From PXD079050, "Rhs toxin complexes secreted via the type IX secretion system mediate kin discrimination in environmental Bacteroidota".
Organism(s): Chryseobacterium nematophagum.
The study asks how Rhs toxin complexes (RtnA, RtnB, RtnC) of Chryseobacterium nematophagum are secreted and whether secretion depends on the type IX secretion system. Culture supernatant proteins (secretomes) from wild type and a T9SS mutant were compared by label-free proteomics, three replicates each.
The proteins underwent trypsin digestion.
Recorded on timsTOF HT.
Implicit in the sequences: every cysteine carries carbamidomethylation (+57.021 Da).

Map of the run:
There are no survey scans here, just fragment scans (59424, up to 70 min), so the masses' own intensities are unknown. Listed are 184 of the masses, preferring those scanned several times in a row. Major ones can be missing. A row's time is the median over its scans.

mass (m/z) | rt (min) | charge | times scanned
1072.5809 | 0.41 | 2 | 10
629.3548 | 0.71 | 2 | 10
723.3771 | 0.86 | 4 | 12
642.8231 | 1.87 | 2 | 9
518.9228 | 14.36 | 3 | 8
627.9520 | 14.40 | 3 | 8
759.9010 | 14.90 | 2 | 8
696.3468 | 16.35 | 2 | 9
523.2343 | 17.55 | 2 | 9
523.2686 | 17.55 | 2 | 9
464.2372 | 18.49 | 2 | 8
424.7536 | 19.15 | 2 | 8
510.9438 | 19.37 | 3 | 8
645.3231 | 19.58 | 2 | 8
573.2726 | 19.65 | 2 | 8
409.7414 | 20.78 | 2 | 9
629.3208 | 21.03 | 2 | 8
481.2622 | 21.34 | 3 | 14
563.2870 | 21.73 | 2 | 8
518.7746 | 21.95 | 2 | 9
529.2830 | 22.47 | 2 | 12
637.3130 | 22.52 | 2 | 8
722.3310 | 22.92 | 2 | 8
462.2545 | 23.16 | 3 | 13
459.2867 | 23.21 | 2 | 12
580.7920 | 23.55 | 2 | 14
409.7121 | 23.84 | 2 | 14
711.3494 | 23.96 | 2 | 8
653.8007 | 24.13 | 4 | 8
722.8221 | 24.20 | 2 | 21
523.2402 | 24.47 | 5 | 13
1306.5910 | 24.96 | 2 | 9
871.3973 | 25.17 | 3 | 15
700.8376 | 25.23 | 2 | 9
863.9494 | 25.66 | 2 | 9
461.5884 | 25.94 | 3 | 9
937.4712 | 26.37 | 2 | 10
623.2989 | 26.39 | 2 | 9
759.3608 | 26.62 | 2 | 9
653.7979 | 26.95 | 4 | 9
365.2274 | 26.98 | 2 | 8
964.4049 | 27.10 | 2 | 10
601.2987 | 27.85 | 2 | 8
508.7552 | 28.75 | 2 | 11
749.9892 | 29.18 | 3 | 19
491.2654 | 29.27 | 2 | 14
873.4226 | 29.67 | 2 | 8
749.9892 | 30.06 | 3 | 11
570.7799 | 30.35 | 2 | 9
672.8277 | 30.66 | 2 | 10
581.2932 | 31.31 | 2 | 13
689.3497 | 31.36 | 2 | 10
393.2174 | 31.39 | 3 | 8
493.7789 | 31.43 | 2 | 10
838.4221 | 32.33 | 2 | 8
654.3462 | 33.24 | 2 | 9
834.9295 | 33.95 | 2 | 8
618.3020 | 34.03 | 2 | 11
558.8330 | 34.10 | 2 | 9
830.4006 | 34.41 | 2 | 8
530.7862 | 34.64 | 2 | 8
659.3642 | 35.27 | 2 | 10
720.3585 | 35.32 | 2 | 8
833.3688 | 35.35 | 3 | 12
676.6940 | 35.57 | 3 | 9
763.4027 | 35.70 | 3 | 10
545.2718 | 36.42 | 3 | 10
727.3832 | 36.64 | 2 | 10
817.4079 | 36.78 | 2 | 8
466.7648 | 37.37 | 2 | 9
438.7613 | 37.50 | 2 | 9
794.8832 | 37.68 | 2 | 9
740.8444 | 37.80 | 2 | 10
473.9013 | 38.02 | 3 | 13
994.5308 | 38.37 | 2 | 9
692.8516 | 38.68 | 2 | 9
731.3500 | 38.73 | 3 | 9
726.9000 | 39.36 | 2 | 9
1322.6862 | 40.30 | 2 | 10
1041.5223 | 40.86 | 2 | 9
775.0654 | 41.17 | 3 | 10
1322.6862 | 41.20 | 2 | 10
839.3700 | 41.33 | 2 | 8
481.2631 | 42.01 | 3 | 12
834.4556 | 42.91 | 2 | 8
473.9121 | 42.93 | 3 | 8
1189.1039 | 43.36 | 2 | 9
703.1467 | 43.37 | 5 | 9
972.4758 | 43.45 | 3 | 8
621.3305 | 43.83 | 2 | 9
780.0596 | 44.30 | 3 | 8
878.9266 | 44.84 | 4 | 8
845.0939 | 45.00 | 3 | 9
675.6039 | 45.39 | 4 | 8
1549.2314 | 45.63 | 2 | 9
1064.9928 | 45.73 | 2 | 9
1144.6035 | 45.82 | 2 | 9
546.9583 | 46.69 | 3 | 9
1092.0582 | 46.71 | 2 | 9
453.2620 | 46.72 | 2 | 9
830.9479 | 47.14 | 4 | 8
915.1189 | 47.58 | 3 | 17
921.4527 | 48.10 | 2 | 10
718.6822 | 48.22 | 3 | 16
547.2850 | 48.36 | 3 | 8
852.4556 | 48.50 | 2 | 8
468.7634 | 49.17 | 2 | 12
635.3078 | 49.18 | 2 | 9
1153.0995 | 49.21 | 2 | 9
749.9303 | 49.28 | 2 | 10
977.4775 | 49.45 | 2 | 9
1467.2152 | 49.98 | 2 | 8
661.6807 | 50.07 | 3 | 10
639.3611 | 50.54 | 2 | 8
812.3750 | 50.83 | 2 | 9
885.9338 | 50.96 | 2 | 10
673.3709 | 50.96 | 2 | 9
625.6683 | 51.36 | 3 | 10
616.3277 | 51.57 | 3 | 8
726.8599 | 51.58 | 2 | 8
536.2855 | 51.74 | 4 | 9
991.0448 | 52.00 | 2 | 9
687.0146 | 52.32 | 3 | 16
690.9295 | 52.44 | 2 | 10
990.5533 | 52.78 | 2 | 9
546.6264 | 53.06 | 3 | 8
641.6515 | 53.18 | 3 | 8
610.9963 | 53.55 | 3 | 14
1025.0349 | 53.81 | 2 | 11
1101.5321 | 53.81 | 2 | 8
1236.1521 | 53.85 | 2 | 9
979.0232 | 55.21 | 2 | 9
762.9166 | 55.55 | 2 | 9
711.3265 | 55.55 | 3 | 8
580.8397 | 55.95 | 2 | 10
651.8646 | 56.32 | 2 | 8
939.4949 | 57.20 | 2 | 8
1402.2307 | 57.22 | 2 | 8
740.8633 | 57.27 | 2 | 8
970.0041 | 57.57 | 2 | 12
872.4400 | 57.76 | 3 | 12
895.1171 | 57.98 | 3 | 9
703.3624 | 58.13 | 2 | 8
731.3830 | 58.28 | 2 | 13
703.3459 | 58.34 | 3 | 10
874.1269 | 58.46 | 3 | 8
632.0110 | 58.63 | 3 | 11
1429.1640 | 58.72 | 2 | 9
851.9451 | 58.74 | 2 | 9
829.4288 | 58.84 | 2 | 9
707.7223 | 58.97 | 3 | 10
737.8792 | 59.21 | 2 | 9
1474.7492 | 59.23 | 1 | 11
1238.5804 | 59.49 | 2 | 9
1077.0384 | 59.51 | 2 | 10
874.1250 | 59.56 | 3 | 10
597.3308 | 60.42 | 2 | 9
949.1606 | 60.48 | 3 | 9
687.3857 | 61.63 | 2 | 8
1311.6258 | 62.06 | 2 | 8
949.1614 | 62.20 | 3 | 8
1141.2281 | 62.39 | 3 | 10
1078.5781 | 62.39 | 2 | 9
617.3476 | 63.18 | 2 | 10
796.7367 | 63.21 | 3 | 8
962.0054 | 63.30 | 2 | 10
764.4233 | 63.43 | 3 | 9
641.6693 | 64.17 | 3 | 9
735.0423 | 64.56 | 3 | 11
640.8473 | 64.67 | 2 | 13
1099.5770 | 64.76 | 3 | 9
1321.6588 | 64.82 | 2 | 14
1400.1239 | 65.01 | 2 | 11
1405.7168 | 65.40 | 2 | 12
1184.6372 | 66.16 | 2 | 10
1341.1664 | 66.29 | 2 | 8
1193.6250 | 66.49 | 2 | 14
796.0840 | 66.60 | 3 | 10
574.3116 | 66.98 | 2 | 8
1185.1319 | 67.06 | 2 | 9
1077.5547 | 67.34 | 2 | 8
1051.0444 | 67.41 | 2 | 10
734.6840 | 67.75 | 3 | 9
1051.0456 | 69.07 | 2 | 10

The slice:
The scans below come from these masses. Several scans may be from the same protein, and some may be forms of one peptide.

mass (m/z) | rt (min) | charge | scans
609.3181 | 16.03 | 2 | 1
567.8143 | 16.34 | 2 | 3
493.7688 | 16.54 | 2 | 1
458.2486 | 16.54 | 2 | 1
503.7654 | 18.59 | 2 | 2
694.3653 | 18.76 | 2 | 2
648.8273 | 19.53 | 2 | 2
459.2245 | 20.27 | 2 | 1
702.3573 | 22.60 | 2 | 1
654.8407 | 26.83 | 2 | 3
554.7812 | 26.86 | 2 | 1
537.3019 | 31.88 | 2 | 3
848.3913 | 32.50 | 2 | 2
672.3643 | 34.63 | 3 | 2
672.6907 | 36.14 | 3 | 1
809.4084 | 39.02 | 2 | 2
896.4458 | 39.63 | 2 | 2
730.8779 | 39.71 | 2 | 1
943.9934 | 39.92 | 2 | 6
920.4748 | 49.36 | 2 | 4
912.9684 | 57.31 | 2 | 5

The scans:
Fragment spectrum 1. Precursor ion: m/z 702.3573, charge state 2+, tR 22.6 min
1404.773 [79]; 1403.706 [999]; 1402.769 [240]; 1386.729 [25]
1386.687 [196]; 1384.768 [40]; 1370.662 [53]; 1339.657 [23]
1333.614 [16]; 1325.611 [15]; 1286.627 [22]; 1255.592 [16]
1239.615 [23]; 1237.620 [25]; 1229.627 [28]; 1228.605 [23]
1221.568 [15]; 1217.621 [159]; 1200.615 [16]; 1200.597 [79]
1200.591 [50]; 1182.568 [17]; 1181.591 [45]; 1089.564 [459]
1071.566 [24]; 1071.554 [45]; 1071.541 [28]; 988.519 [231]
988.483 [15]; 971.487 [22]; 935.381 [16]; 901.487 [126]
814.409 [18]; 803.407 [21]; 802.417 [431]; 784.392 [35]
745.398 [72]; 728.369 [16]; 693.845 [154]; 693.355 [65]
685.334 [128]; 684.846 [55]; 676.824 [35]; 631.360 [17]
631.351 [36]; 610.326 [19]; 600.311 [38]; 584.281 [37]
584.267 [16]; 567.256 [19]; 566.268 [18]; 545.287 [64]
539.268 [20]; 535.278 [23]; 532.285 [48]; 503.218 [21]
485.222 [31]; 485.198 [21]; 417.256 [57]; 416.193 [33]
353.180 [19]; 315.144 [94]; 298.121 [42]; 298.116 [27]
Identified fragments: 417.256 [y(3)]; 532.285 [y(4)]; 631.351 [y(5)]; 745.398 [y(6)]; 802.417 [y(7)]; 901.487 [y(8)]; 988.519 [y(9)]; 1089.564 [y(10)]; 545.287 [y(10)^2]; 1217.621 [y(11)]; 315.144 [b(2)]; 416.193 [b(3)]; 503.218 [b(4)]; 728.369 [y(6)-NH3]; 971.487 [y(9)-NH3]; 1071.554 [y(10)-H2O]; 1200.597 [y(11)-NH3]; 600.311 [y(11)-H2O^2]; 298.116 [b(2)-NH3]; 485.222 [b(4)-H2O]; 584.281 [b(5)-H2O]; 693.355 [precursor-H2O^2]; 693.845 [precursor-NH3^2]; 1403.706 [precursor]
Shortlist:
* WQTSVGNVDNKR - 0.99

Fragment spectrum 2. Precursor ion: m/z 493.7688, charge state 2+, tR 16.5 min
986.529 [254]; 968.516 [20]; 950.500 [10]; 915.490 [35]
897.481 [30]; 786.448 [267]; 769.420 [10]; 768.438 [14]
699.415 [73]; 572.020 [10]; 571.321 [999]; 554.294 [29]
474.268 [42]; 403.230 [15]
Identified fragments: 403.230 [y(3)]; 474.268 [y(4)]; 571.321 [y(5)]; 699.415 [y(6)]; 786.448 [y(7)]; 915.490 [y(8)]; 554.294 [y(5)-NH3]; 768.438 [y(7)-H2O]; 769.420 [y(7)-NH3]; 897.481 [y(8)-H2O]; 986.529 [precursor]
Shortlist:
* AESKPALDR - 0.99

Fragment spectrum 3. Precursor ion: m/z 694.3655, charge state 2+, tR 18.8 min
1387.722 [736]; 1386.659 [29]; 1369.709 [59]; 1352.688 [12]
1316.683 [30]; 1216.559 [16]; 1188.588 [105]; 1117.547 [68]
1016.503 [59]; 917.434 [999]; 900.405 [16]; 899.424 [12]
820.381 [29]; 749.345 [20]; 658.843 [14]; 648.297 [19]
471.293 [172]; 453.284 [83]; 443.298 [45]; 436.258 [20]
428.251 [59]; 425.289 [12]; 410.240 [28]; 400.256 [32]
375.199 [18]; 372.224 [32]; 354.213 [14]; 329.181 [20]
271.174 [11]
Identified fragments: 375.199 [y(3)]; 648.297 [y(6)]; 749.345 [y(7)]; 820.381 [y(8)]; 917.434 [y(9)]; 1016.503 [y(10)]; 1117.547 [y(11)]; 1188.588 [y(12)]; 1316.683 [y(13)]; 658.843 [y(13)^2]; 271.174 [b(3)]; 372.224 [b(4)]; 471.293 [b(5)]; 899.424 [y(9)-H2O]; 900.405 [y(9)-NH3]; 354.213 [b(4)-H2O]; 453.284 [b(5)-H2O]; 443.298 [a(5)]; 1387.722 [precursor]; 400.256 [KATV internal]
Shortlist:
* AKATVPATASDAER - 0.99

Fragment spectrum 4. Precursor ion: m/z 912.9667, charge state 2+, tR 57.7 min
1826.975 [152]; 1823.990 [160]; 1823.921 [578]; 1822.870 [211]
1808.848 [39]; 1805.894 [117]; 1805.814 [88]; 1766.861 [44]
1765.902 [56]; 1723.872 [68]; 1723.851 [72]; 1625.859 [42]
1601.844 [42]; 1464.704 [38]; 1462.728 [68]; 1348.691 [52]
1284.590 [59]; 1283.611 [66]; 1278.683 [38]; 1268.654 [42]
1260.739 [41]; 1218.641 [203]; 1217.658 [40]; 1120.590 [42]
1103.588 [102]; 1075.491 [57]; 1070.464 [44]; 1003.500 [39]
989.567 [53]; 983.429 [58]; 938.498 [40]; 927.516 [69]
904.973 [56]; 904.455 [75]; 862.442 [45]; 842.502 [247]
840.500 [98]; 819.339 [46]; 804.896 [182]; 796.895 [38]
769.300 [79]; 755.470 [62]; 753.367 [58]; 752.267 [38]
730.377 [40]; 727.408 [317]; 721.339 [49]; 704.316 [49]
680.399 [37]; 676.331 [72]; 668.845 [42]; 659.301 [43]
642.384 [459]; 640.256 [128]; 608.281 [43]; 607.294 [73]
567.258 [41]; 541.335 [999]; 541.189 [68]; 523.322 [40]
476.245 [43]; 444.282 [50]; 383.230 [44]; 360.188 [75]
Identified fragments: 444.282 [y(4)]; 541.335 [y(5)]; 642.384 [y(6)]; 755.470 [y(7)]; 842.502 [y(8)]; 989.567 [y(9)]; 1218.641 [y(11)]; 1723.872 [y(15)]; 862.442 [y(15)^2]; 476.245 [b(4)]; 607.294 [b(5)]; 721.339 [b(6)]; 983.429 [b(8)]; 1070.464 [b(9)]; 1284.590 [b(11)]; 523.322 [y(5)-H2O]; 796.895 [y(14)-H2O^2]; 704.316 [b(6)-NH3]; 819.339 [b(7)-NH3]; 904.455 [precursor-NH3^2]
Shortlist:
* TLFNMNN[Deamidated]FSITPPLSK - 0.70
* TLFNMN[Deamidated]NFSITPPLSK - 0.20
The peaks do not settle the modification site.

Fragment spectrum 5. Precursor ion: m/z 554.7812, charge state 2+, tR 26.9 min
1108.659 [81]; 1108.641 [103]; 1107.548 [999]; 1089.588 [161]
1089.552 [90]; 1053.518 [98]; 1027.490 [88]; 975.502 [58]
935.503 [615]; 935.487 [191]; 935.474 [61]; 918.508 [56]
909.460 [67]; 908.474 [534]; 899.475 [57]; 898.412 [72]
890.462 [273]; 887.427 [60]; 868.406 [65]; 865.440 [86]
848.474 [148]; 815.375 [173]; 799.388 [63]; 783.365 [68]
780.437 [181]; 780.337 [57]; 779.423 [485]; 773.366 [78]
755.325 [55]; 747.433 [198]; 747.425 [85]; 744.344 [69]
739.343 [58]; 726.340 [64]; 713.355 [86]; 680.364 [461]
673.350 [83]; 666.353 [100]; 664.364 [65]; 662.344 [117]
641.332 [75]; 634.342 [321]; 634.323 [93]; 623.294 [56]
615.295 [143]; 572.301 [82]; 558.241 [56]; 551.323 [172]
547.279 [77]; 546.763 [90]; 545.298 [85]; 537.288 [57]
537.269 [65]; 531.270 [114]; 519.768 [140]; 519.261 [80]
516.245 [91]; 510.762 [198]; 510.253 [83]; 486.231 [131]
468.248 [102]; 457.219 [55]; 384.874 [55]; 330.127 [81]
Identified fragments: 551.323 [y(4)]; 680.364 [y(5)]; 779.423 [y(6)]; 908.474 [y(7)]; 519.261 [y(8)^2]; 330.127 [b(3)]; 558.241 [b(5)]; 815.375 [b(7)]; 662.344 [y(5)-H2O]; 890.462 [y(7)-H2O]; 510.253 [y(8)-H2O^2]
Shortlist:
* AEEVEKEFK - 0.99

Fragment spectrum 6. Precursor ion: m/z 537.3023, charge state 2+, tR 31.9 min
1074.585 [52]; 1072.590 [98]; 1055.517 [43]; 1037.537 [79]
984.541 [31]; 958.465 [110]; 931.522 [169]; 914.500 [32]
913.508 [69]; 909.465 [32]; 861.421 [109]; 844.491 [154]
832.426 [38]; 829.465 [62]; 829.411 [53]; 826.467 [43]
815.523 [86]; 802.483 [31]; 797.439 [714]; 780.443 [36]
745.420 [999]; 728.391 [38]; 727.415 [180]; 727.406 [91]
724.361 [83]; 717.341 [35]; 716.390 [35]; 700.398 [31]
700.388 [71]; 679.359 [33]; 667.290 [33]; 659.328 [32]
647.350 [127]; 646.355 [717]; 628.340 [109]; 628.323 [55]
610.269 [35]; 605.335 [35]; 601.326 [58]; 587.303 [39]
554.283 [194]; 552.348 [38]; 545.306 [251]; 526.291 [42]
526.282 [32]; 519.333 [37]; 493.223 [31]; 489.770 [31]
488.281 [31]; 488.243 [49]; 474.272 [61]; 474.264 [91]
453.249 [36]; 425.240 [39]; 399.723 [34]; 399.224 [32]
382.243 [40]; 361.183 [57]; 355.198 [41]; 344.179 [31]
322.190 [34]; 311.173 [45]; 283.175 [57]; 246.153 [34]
Identified fragments: 246.153 [y(2)]; 361.183 [y(3)]; 474.264 [y(4)]; 545.306 [y(5)]; 646.355 [y(6)]; 745.420 [y(7)]; 844.491 [y(8)]; 931.522 [y(9)]; 628.340 [y(6)-H2O]; 727.406 [y(7)-H2O]; 728.391 [y(7)-NH3]; 913.508 [y(9)-H2O]; 914.500 [y(9)-NH3]; 984.541 [y(10)-H2O]; 311.173 [b(4)-H2O]
Shortlist:
* AASVVTALDAR - 0.99

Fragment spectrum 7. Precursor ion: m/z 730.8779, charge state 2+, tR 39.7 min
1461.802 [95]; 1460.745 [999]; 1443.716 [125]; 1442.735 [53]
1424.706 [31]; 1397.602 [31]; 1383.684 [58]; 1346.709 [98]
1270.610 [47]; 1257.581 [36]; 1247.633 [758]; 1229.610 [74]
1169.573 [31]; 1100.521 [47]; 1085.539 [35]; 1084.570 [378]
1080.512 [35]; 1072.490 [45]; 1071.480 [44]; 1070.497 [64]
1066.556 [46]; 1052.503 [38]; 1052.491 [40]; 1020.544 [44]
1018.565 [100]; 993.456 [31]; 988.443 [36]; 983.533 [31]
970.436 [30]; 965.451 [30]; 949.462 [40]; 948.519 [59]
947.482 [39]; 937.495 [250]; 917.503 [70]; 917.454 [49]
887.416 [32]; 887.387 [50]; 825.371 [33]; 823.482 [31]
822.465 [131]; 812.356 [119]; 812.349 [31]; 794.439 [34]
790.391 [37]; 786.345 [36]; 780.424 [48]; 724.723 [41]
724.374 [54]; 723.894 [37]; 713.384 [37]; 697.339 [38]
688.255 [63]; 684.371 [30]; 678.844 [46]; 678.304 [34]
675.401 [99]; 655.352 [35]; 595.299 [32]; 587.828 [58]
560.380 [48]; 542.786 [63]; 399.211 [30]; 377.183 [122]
Identified fragments: 560.380 [y(5)]; 675.401 [y(6)]; 822.465 [y(7)]; 937.495 [y(8)]; 1084.570 [y(9)]; 542.786 [y(9)^2]; 1247.633 [y(10)]; 1346.709 [y(11)]; 377.183 [b(3)]; 786.345 [b(6)]; 1100.521 [b(9)]; 1066.556 [y(9)-H2O]; 1229.610 [y(10)-H2O]; 1460.745 [precursor]
Shortlist:
* NVYFDFN[Deamidated]KATIK - 0.98

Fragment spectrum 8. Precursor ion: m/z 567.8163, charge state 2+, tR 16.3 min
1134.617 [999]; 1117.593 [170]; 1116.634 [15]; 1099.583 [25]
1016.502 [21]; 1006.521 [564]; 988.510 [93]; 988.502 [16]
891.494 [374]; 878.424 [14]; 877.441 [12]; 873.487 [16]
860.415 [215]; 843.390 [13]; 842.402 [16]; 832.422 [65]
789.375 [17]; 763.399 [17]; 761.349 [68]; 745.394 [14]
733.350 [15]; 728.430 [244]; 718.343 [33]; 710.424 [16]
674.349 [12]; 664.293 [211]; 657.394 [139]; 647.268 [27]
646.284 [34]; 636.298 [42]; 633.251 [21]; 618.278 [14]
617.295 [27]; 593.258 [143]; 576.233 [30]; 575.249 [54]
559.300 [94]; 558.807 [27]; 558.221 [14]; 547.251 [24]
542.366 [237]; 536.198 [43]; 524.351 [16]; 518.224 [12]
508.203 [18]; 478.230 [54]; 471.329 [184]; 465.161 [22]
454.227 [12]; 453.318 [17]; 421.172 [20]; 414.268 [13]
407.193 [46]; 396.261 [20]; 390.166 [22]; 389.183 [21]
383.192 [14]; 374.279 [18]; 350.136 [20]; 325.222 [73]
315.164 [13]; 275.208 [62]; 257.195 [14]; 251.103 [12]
Identified fragments: 275.208 [y(2)]; 374.279 [y(3)]; 471.329 [y(4)]; 542.366 [y(5)]; 657.394 [y(6)]; 728.430 [y(7)]; 891.494 [y(8)]; 1006.521 [y(9)]; 407.193 [b(3)]; 478.230 [b(4)]; 593.258 [b(5)]; 664.293 [b(6)]; 761.349 [b(7)]; 860.415 [b(8)]; 988.510 [b(9)]; 257.195 [y(2)-H2O]; 453.318 [y(4)-H2O]; 710.424 [y(7)-H2O]; 873.487 [y(8)-H2O]; 389.183 [b(3)-H2O]; 390.166 [b(3)-NH3]; 575.249 [b(5)-H2O]; 576.233 [b(5)-NH3]; 646.284 [b(6)-H2O]; 647.268 [b(6)-NH3]; 842.402 [b(8)-H2O]; 843.390 [b(8)-NH3]; 636.298 [a(6)]; 733.350 [a(7)]; 832.422 [a(8)]; 558.807 [precursor-H2O^2]; 559.300 [precursor-NH3^2]; 1134.617 [precursor]; 325.222 [PVK internal]; 350.136 [DYA internal]; 383.192 [DAPV internal]; 396.261 [APVK internal]; 421.172 [YADA internal]; 465.161 [DYAD internal]
Shortlist:
* KDYADAPVKK - 0.99

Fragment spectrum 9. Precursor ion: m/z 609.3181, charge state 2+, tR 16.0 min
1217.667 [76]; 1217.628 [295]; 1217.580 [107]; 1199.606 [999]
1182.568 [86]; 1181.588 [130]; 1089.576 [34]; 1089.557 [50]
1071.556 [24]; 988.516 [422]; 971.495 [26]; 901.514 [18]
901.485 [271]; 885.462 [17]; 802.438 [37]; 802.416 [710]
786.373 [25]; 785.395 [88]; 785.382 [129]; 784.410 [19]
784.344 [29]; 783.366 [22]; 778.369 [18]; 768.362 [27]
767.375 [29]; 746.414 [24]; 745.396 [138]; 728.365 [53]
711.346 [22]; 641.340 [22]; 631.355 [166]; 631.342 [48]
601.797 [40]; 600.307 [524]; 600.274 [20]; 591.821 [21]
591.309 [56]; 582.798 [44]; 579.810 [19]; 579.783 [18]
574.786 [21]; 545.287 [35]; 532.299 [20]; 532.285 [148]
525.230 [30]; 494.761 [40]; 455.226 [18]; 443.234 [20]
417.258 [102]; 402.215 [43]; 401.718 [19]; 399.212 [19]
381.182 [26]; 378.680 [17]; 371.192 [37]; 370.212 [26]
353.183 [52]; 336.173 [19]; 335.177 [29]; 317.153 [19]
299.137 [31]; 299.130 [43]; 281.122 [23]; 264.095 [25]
Compared with scan 1, this peptide measures about 186.08 Da lighter. The peaks in common include scan 1's y(4), y(5), y(6), y(7), y(8), y(9), y(10) and y(10)^2.
Identified fragments: 417.258 [y(3)]; 532.285 [y(4)]; 631.355 [y(5)]; 745.396 [y(6)]; 802.416 [y(7)]; 401.718 [y(7)^2]; 901.485 [y(8)]; 988.516 [y(9)]; 494.761 [y(9)^2]; 1089.557 [y(10)]; 545.287 [y(10)^2]; 728.365 [y(6)-NH3]; 784.410 [y(7)-H2O]; 785.395 [y(7)-NH3]; 971.495 [y(9)-NH3]; 1071.556 [y(10)-H2O]; 299.137 [b(3)-H2O]; 455.226 [b(5)-H2O]; 783.366 [b(8)-H2O]; 784.344 [b(8)-NH3]; 600.307 [precursor-H2O^2]; 1217.628 [precursor]
Shortlist:
* QTSVGNVDNKR - 0.99

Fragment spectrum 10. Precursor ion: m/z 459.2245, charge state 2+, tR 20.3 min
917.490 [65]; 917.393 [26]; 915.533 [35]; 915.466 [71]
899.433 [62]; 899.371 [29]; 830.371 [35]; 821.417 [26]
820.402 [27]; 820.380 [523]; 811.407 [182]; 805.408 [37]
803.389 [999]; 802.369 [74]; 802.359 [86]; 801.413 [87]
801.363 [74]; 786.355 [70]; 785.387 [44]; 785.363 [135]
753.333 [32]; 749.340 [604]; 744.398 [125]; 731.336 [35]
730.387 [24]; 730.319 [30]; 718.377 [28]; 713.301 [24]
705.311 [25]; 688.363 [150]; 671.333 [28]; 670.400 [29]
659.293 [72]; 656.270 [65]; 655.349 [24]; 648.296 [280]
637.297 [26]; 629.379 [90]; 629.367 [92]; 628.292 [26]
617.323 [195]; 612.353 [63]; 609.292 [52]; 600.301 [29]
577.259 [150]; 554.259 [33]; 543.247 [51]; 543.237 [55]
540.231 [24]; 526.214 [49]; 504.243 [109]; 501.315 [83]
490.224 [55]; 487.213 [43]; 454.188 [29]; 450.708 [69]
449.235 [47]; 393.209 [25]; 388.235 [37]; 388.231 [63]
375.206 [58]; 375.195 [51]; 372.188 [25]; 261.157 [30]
Compared with scan 3, the neutral mass is about 470.28 Da lighter. Shared peaks include that scan's y(3), y(6), y(7) and y(8).
Identified fragments: 375.195 [y(3)]; 490.224 [y(4)]; 577.259 [y(5)]; 648.296 [y(6)]; 749.340 [y(7)]; 820.380 [y(8)]; 543.237 [b(6)]; 731.336 [y(7)-H2O]; 802.369 [y(8)-H2O]; 450.708 [precursor-NH3^2]
Shortlist:
* PATASDAER - 0.99

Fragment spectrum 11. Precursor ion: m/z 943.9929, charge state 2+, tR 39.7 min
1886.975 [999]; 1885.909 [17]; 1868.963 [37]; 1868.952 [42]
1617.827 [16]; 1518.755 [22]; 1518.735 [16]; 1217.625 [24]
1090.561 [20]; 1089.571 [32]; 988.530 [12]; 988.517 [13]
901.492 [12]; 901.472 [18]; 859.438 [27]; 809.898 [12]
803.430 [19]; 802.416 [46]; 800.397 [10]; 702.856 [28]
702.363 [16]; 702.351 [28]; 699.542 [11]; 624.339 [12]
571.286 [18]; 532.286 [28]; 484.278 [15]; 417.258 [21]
Against scan 1, the neutral mass is about 483.27 Da heavier. Recurring here: scan 1's y(3), y(4), y(7), y(8), y(9), y(10) and y(11).
Identified fragments: 417.258 [y(3)]; 532.286 [y(4)]; 802.416 [y(7)]; 901.492 [y(8)]; 988.517 [y(9)]; 1089.571 [y(10)]; 1217.625 [y(11)]; 702.351 [y(12)^2]; 1518.735 [y(13)]; 1617.827 [y(14)]; 484.278 [b(5)]; 800.397 [y(14)-H2O^2]; 1886.975 [precursor]; 702.856 [y(12)^2 iso1]
Shortlist:
* GLVVDWQTSVGNVDNKR - 0.99

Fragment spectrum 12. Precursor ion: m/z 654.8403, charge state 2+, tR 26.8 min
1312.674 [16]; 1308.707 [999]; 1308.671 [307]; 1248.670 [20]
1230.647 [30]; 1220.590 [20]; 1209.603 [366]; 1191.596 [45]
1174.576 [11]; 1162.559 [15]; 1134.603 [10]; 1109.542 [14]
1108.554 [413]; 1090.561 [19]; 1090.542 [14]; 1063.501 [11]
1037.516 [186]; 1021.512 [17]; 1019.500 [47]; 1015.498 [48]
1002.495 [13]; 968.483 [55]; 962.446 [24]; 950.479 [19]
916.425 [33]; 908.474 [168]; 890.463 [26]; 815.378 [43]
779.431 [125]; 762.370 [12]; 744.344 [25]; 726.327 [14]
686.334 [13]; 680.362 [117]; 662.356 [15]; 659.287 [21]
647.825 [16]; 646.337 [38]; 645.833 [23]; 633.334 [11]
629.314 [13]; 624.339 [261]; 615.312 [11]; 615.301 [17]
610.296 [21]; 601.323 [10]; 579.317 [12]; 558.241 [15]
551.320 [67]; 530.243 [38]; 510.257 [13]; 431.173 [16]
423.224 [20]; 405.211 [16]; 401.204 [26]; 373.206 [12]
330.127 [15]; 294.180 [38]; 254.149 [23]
Against scan 5, the neutral mass is about 200.12 Da heavier. Shared peaks include scan 5's y(4), y(5), y(6) and y(7). Moved by the same mass: scan 5's b(3) to 530.243 (b(5) here), b(7) to 1015.498 (b(9) here).
Identified fragments: 294.180 [y(2)]; 423.224 [y(3)]; 551.320 [y(4)]; 680.362 [y(5)]; 779.431 [y(6)]; 908.474 [y(7)]; 1037.516 [y(8)]; 1108.554 [y(9)]; 1209.603 [y(10)]; 401.204 [b(4)]; 530.243 [b(5)]; 629.314 [b(6)]; 1015.498 [b(9)]; 1162.559 [b(10)]; 405.211 [y(3)-H2O]; 662.356 [y(5)-H2O]; 890.463 [y(7)-H2O]; 1019.500 [y(8)-H2O]; 510.257 [y(8)-H2O^2]; 1090.542 [y(9)-H2O]; 1191.596 [y(10)-H2O]; 254.149 [b(3)-H2O]; 373.206 [a(4)]; 601.323 [a(6)]; 645.833 [precursor-H2O^2]; 1308.671 [precursor]; 330.127 [AEE internal]
Shortlist:
* VTAEEVEKEFK - 0.99

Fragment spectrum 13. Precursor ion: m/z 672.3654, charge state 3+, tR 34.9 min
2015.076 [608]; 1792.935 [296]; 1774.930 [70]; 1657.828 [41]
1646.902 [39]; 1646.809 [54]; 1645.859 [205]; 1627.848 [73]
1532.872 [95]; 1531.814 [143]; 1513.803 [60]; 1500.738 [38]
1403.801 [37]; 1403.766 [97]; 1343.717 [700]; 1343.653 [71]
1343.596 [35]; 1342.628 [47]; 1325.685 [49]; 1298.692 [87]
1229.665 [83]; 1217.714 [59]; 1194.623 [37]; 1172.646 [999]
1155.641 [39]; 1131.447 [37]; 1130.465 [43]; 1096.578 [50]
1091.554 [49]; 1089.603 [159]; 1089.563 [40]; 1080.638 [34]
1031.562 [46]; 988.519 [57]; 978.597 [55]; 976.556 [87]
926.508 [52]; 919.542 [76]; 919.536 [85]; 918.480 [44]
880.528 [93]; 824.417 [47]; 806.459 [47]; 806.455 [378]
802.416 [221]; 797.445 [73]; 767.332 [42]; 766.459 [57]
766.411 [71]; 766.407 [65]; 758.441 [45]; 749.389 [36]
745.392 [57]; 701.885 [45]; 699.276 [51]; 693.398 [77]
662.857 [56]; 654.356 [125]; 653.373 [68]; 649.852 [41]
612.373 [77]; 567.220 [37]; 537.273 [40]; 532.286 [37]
Relative to scan 11, the neutral mass is about 128.10 Da heavier. The peaks in common include that scan's y(4), y(7), y(9) and y(10). Shifted by that mass: scan 11's b(5) to 612.373 (b(6) here).
Identified fragments: 532.286 [y(4)]; 745.392 [y(6)]; 802.416 [y(7)]; 988.519 [y(9)]; 1089.563 [y(10)]; 612.373 [b(6)]; 926.508 [b(8)]; 1500.738 [y(13)-H2O]; 1096.578 [b(10)-H2O]; 2015.076 [precursor]
Shortlist:
* KGLVVDWQTSVGNVDNKR - 0.90

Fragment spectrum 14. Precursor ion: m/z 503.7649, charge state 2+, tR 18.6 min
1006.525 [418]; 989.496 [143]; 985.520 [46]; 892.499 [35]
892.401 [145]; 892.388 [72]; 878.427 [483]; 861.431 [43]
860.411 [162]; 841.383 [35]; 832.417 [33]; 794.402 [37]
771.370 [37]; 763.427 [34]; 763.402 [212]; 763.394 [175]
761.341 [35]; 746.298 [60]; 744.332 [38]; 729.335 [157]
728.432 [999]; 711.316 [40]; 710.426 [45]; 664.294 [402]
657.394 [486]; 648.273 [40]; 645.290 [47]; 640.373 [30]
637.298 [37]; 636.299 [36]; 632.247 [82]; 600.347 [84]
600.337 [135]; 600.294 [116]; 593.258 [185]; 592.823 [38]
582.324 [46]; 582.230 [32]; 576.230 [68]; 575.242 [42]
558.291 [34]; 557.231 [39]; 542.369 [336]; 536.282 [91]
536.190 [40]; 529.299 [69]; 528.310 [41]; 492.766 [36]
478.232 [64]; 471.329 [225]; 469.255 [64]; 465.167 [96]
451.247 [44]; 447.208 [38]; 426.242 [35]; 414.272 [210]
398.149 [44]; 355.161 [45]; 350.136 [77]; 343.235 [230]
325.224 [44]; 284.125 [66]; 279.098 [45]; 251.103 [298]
Relative to scan 8, the neutral mass is about 128.10 Da lighter. Shared peaks include that scan's b(4), b(5), b(6), b(7) and b(8). Shifted by that mass: that scan's y(4) to 343.235 (y(3) here), y(5) to 414.272 (y(4) here), y(6) to 529.299 (y(5) here), y(7) to 600.337 (y(6) here), y(8) to 763.402 (y(7) here).
Identified fragments: 343.235 [y(3)]; 414.272 [y(4)]; 529.299 [y(5)]; 600.337 [y(6)]; 763.402 [y(7)]; 878.427 [y(8)]; 478.232 [b(4)]; 593.258 [b(5)]; 664.294 [b(6)]; 761.341 [b(7)]; 860.411 [b(8)]; 325.224 [y(3)-H2O]; 582.324 [y(6)-H2O]; 575.242 [b(5)-H2O]; 576.230 [b(5)-NH3]; 636.299 [a(6)]; 832.417 [a(8)]; 1006.525 [precursor]; 284.125 [DAP internal]; 350.136 [DYA internal]; 355.161 [ADAP internal]
Shortlist:
* KDYADAPVK - 0.99

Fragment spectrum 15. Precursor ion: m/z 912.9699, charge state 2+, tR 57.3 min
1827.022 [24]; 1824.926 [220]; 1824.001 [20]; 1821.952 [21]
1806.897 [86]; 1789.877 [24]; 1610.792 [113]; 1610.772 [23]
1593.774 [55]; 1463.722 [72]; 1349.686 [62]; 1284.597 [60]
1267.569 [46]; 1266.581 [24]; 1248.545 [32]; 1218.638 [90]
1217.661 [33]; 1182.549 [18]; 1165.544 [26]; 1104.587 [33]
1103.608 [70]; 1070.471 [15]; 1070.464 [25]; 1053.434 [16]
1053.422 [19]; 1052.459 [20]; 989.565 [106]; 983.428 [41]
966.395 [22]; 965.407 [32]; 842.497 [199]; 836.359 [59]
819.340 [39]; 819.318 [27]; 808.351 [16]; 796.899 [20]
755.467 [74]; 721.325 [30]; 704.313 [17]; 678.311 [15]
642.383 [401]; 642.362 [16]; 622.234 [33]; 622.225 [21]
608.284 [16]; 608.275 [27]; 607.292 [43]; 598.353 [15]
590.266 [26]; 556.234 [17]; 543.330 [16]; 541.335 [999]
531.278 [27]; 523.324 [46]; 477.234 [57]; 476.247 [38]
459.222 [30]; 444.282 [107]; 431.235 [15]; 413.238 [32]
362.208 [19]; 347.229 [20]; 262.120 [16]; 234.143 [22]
Identified fragments: 234.143 [y(2)]; 347.229 [y(3)]; 444.282 [y(4)]; 541.335 [y(5)]; 642.383 [y(6)]; 755.467 [y(7)]; 842.497 [y(8)]; 989.565 [y(9)]; 1103.608 [y(10)]; 1218.638 [y(11)]; 1349.686 [y(12)]; 1463.722 [y(13)]; 1610.792 [y(14)]; 362.208 [b(3)]; 476.247 [b(4)]; 607.292 [b(5)]; 836.359 [b(7)]; 983.428 [b(8)]; 1070.464 [b(9)]; 1284.597 [b(11)]; 523.324 [y(5)-H2O]; 413.238 [y(8)-NH3^2]; 1593.774 [y(14)-NH3]; 796.899 [y(14)-H2O^2]; 459.222 [b(4)-NH3]; 590.266 [b(5)-NH3]; 704.313 [b(6)-H2O]; 819.340 [b(7)-NH3]; 966.395 [b(8)-NH3]; 1052.459 [b(9)-H2O]; 1053.434 [b(9)-NH3]; 1165.544 [b(10)-H2O]; 1266.581 [b(11)-H2O]; 1267.569 [b(11)-NH3]; 1824.926 [precursor]; 262.120 [FN internal]
Shortlist:
* TLFNMN[Deamidated]NFSITPPLSK - 0.65
* TLFNMNN[Deamidated]FSITPPLSK - 0.30
The peaks do not settle the modification site.

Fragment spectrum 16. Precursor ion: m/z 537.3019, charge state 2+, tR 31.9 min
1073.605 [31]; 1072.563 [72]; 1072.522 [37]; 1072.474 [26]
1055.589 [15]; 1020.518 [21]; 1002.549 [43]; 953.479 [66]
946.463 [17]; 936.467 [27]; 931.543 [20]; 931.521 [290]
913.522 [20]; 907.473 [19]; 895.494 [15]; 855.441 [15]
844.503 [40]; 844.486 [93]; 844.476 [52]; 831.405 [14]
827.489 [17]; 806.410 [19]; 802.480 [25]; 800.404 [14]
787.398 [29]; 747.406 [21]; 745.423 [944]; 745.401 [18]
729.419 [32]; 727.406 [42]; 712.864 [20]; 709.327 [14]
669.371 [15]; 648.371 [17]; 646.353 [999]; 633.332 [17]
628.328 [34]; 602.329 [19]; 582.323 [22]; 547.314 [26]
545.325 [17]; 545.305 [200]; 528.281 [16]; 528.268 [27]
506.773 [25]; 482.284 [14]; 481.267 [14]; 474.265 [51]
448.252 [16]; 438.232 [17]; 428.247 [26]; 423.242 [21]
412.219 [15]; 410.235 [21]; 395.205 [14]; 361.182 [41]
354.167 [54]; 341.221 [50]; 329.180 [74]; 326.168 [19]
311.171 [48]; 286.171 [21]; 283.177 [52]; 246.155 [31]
The same precursor as scan 6 and at about the same time. Shared peaks include that scan's y(2), y(3), y(4), y(5), y(6), y(7), y(8) and y(9).
Identified fragments: 246.155 [y(2)]; 361.182 [y(3)]; 474.265 [y(4)]; 545.305 [y(5)]; 646.353 [y(6)]; 745.423 [y(7)]; 844.486 [y(8)]; 931.521 [y(9)]; 1002.549 [y(10)]; 329.180 [b(4)]; 428.247 [b(5)]; 528.281 [y(5)-NH3]; 727.406 [y(7)-H2O]; 913.522 [y(9)-H2O]; 311.171 [b(4)-H2O]; 410.235 [b(5)-H2O]; 582.323 [b(7)-H2O]
Shortlist:
* AASVVTALDAR - 0.99

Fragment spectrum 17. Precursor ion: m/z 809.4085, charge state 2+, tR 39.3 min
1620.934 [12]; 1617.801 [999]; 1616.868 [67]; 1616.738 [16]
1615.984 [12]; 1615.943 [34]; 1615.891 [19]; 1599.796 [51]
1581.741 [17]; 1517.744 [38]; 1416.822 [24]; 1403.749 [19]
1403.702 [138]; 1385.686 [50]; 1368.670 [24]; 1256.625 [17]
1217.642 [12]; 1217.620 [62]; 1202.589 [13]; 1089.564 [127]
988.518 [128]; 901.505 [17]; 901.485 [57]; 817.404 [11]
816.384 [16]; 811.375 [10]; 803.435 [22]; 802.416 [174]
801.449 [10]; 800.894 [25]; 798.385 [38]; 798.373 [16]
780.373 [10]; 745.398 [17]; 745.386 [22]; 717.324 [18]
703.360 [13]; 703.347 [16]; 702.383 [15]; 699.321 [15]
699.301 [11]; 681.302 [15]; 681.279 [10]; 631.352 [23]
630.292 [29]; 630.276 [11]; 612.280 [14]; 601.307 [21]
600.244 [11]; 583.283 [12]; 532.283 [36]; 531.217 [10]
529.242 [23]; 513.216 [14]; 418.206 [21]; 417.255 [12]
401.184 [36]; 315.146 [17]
Compared with scan 1, the neutral mass is about 214.10 Da heavier. Recurring here: scan 1's y(4), y(5), y(6), y(7), y(8), y(9), y(10) and y(11). Shifted by that mass: that scan's b(2) to 529.242 (b(4) here), b(3) to 630.292 (b(5) here), b(4) to 717.324 (b(6) here).
Identified fragments: 417.255 [y(3)]; 532.283 [y(4)]; 631.352 [y(5)]; 745.398 [y(6)]; 802.416 [y(7)]; 901.485 [y(8)]; 988.518 [y(9)]; 1089.564 [y(10)]; 1217.620 [y(11)]; 1403.702 [y(12)]; 401.184 [b(3)]; 529.242 [b(4)]; 630.292 [b(5)]; 717.324 [b(6)]; 816.384 [b(7)]; 1385.686 [y(12)-H2O]; 612.280 [b(5)-H2O]; 699.301 [b(6)-H2O]; 798.373 [b(7)-H2O]; 800.894 [precursor-NH3^2]; 1617.801 [precursor]; 531.217 [DWQT internal]
Shortlist:
* VDWQTSVGNVDNKR - 0.99

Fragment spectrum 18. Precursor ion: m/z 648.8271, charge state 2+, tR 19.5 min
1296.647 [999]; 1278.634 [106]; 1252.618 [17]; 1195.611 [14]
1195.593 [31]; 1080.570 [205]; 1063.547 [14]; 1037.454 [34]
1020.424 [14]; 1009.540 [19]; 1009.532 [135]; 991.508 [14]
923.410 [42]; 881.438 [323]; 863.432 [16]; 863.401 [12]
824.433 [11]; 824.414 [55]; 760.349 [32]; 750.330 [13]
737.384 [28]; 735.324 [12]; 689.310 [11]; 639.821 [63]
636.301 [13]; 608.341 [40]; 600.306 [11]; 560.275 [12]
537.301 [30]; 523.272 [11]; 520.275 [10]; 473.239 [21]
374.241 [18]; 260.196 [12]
Identified fragments: 260.196 [y(2)]; 374.241 [y(3)]; 537.301 [y(4)]; 608.341 [y(5)]; 737.384 [y(6)]; 824.414 [y(7)]; 881.438 [y(8)]; 1009.532 [y(9)]; 1080.570 [y(10)]; 1195.593 [y(11)]; 473.239 [b(5)]; 689.310 [b(7)]; 760.349 [b(8)]; 923.410 [b(9)]; 1037.454 [b(10)]; 520.275 [y(4)-NH3]; 863.432 [y(8)-H2O]; 1063.547 [y(10)-NH3]; 1020.424 [b(10)-NH3]; 639.821 [precursor-H2O^2]; 1296.647 [precursor]
Shortlist:
* TDAKGSEAYNLK - 0.99

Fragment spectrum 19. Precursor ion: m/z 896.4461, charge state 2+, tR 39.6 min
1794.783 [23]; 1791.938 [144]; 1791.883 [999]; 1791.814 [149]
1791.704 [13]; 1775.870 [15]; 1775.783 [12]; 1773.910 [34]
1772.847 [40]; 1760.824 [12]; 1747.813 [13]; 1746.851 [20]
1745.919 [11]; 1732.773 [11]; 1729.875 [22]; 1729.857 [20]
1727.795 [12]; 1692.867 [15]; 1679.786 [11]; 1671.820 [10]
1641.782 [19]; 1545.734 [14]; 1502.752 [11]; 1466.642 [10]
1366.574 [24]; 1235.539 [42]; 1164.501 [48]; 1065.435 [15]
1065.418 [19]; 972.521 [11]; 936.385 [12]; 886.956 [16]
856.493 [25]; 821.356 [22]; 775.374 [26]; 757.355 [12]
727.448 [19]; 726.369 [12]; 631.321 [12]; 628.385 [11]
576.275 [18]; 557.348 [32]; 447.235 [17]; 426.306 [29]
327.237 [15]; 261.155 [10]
Identified fragments: 261.155 [y(2)]; 447.235 [y(3)]; 576.275 [y(4)]; 821.356 [y(6)]; 936.385 [y(7)]; 1065.435 [y(8)]; 1164.501 [y(9)]; 1235.539 [y(10)]; 1366.574 [y(11)]; 327.237 [b(3)]; 426.306 [b(4)]; 557.348 [b(5)]; 628.385 [b(6)]; 727.448 [b(7)]; 856.493 [b(8)]; 757.355 [b(13)-H2O^2]
Shortlist:
* KVVVMAVEDMNEWNK - 0.99

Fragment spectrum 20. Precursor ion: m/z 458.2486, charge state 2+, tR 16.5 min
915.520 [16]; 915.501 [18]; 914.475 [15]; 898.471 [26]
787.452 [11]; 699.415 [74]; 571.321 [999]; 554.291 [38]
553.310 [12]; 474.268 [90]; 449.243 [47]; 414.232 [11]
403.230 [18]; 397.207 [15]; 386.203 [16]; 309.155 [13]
Against scan 2, this peptide measures about 71.04 Da lighter. The peaks in common include that scan's y(3), y(4), y(5) and y(6).
Identified fragments: 403.230 [y(3)]; 474.268 [y(4)]; 571.321 [y(5)]; 699.415 [y(6)]; 386.203 [y(3)-NH3]; 553.310 [y(5)-H2O]; 554.291 [y(5)-NH3]; 449.243 [precursor-H2O^2]; 397.207 [PALD internal]
Shortlist:
* ESKPALDR - 0.99

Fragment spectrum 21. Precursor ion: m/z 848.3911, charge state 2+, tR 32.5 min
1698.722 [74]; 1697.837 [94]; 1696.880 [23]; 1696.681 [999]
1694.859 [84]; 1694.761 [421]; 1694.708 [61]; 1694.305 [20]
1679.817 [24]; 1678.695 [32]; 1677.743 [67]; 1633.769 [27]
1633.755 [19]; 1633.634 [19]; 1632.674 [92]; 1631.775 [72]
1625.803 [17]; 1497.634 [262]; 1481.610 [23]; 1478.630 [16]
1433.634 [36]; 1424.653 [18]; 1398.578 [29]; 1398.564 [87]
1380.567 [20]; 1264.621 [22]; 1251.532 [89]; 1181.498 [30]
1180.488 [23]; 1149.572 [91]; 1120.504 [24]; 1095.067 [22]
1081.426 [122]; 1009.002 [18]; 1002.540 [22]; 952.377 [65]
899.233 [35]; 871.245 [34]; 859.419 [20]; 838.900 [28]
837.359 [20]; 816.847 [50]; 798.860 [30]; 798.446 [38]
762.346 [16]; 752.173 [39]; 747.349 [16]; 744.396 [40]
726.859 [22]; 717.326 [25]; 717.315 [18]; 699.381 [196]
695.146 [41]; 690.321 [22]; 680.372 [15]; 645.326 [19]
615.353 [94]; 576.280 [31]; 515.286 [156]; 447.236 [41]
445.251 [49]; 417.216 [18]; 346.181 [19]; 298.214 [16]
Identified fragments: 447.236 [y(3)]; 576.280 [y(4)]; 690.321 [y(5)]; 837.359 [y(6)]; 952.377 [y(7)]; 1081.426 [y(8)]; 1180.488 [y(9)]; 1251.532 [y(10)]; 1398.564 [y(11)]; 1497.634 [y(12)]; 798.860 [y(13)^2]; 298.214 [b(3)]; 445.251 [b(4)]; 615.353 [b(6)]; 744.396 [b(7)]; 859.419 [b(8)]; 1120.504 [b(10)]; 1380.567 [y(11)-H2O]; 1433.634 [y(12)-CH4SO]; 346.181 [VVM[Oxidation] internal]; 417.216 [VVM[Oxidation]A internal]; 1181.498 [y(9) iso1]
Shortlist:
* VVVM[Oxidation]AVEDM[Oxidation]NEWNK - 0.99

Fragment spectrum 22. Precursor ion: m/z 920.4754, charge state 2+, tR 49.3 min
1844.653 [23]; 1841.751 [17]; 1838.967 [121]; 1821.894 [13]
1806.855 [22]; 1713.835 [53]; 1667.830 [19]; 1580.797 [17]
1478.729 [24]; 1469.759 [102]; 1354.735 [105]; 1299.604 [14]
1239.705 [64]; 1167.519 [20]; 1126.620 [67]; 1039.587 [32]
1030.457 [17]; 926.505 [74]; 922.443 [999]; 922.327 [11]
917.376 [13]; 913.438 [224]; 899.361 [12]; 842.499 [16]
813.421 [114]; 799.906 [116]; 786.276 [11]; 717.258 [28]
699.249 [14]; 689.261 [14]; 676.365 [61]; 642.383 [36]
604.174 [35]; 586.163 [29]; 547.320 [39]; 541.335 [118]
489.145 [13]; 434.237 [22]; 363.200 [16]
Identified fragments: 541.335 [y(5)]; 642.383 [y(6)]; 842.499 [y(8)]; 1478.729 [y(13)]; 1299.604 [b(11)]
Shortlist:
* TLFNM[Oxidation]NNFSITPPLSK - 0.90

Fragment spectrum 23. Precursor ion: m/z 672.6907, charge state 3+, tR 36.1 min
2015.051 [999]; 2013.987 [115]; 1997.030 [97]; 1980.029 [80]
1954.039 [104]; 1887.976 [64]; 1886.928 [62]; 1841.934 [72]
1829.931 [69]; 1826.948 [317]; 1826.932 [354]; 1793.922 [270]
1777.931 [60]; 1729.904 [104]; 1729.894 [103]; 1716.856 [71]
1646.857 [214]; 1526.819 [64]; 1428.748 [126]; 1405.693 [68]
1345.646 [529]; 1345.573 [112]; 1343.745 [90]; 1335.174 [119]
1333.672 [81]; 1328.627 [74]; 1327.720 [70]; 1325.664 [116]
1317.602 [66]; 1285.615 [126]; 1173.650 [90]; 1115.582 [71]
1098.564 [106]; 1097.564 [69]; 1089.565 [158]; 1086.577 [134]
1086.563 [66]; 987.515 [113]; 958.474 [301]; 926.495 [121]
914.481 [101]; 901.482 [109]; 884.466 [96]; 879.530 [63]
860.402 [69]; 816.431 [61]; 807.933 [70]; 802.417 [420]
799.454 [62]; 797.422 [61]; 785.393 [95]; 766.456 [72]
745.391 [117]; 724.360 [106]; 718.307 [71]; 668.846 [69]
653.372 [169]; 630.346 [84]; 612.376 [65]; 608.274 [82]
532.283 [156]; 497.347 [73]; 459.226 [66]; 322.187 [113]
Against scan 13, this peptide measures about 0.98 Da heavier. Recurring here: scan 13's b(6), y(4), y(6), y(7) and y(10).
Identified fragments: 532.283 [y(4)]; 745.391 [y(6)]; 802.417 [y(7)]; 901.482 [y(8)]; 1089.565 [y(10)]; 1887.976 [y(17)]; 497.347 [b(5)]; 612.376 [b(6)]; 1115.582 [b(10)]; 1841.934 [b(17)]; 785.393 [y(7)-NH3]; 884.466 [y(8)-NH3]; 1097.564 [b(10)-H2O]; 1098.564 [b(10)-NH3]
Shortlist:
* KGLVVDWQ[Deamidated]TSVGNVDNKR - 0.70
* KGLVVDWQTSVGNVDNKR isolated at M+1 - 0.30
The 1 Da shift has two readings: isotope or deamidation.

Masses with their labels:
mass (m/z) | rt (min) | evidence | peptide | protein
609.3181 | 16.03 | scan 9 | QTSVGNVDNKR | OmpA family protein (A0A3M7LHT4)
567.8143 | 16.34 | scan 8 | KDYADAPVKK | OmpA family protein (A0A3M7LHT4)
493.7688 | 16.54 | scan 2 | AESKPALDR | OmpA family protein (A0A3M7LHT4)
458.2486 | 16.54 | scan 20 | ESKPALDR | OmpA family protein (A0A3M7LHT4)
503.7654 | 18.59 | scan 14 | KDYADAPVK | OmpA family protein (A0A3M7LHT4)
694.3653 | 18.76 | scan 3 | AKATVPATASDAER | OmpA family protein (A0A3M7LHT4)
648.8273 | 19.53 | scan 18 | TDAKGSEAYNLK | OmpA family protein (A0A3M7LHT4)
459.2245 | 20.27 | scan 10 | PATASDAER | OmpA family protein (A0A3M7LHT4)
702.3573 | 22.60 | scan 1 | WQTSVGNVDNKR | OmpA family protein (A0A3M7LHT4)
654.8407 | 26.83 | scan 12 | VTAEEVEKEFK | OmpA family protein (A0A3M7LHT4)
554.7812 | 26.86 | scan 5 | AEEVEKEFK | OmpA family protein (A0A3M7LHT4)
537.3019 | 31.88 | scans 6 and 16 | AASVVTALDAR | OmpA family protein (A0A3M7LHT4)
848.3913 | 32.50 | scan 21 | VVVM[Oxidation]AVEDM[Oxidation]NEWNK | OmpA family protein (A0A3M7LHT4)
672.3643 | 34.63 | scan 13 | KGLVVDWQTSVGNVDNKR | OmpA family protein (A0A3M7LHT4)
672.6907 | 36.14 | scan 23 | KGLVVDWQ[Deamidated]TSVGNVDNKR (uncertain) | OmpA family protein (A0A3M7LHT4)
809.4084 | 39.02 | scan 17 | VDWQTSVGNVDNKR | OmpA family protein (A0A3M7LHT4)
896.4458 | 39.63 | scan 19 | KVVVMAVEDMNEWNK | OmpA family protein (A0A3M7LHT4)
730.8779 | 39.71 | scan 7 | NVYFDFN[Deamidated]KATIK | OmpA family protein (A0A3M7LHT4)
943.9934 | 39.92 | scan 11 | GLVVDWQTSVGNVDNKR | OmpA family protein (A0A3M7LHT4)
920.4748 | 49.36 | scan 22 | TLFNM[Oxidation]NNFSITPPLSK | OmpA family protein (A0A3M7LHT4)
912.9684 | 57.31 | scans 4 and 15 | TLFNMNN[Deamidated]FSITPPLSK (site uncertain) | OmpA family protein (A0A3M7LHT4)

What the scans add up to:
- Scans 1, 2, 3, 4, 5, 6, 7, 8, 9, 10, 11, 12, 13, 14, 15, 16, 17, 18, 19, 20, 21, 22 and 23: 19 peptides of OmpA family protein (D1632_04170, A0A3M7LHT4). These scans cover residues 58-73, 82-99, 342-373, 391-402, 408-418, 433-446, 451-465 and 469-478 of its 497 residues.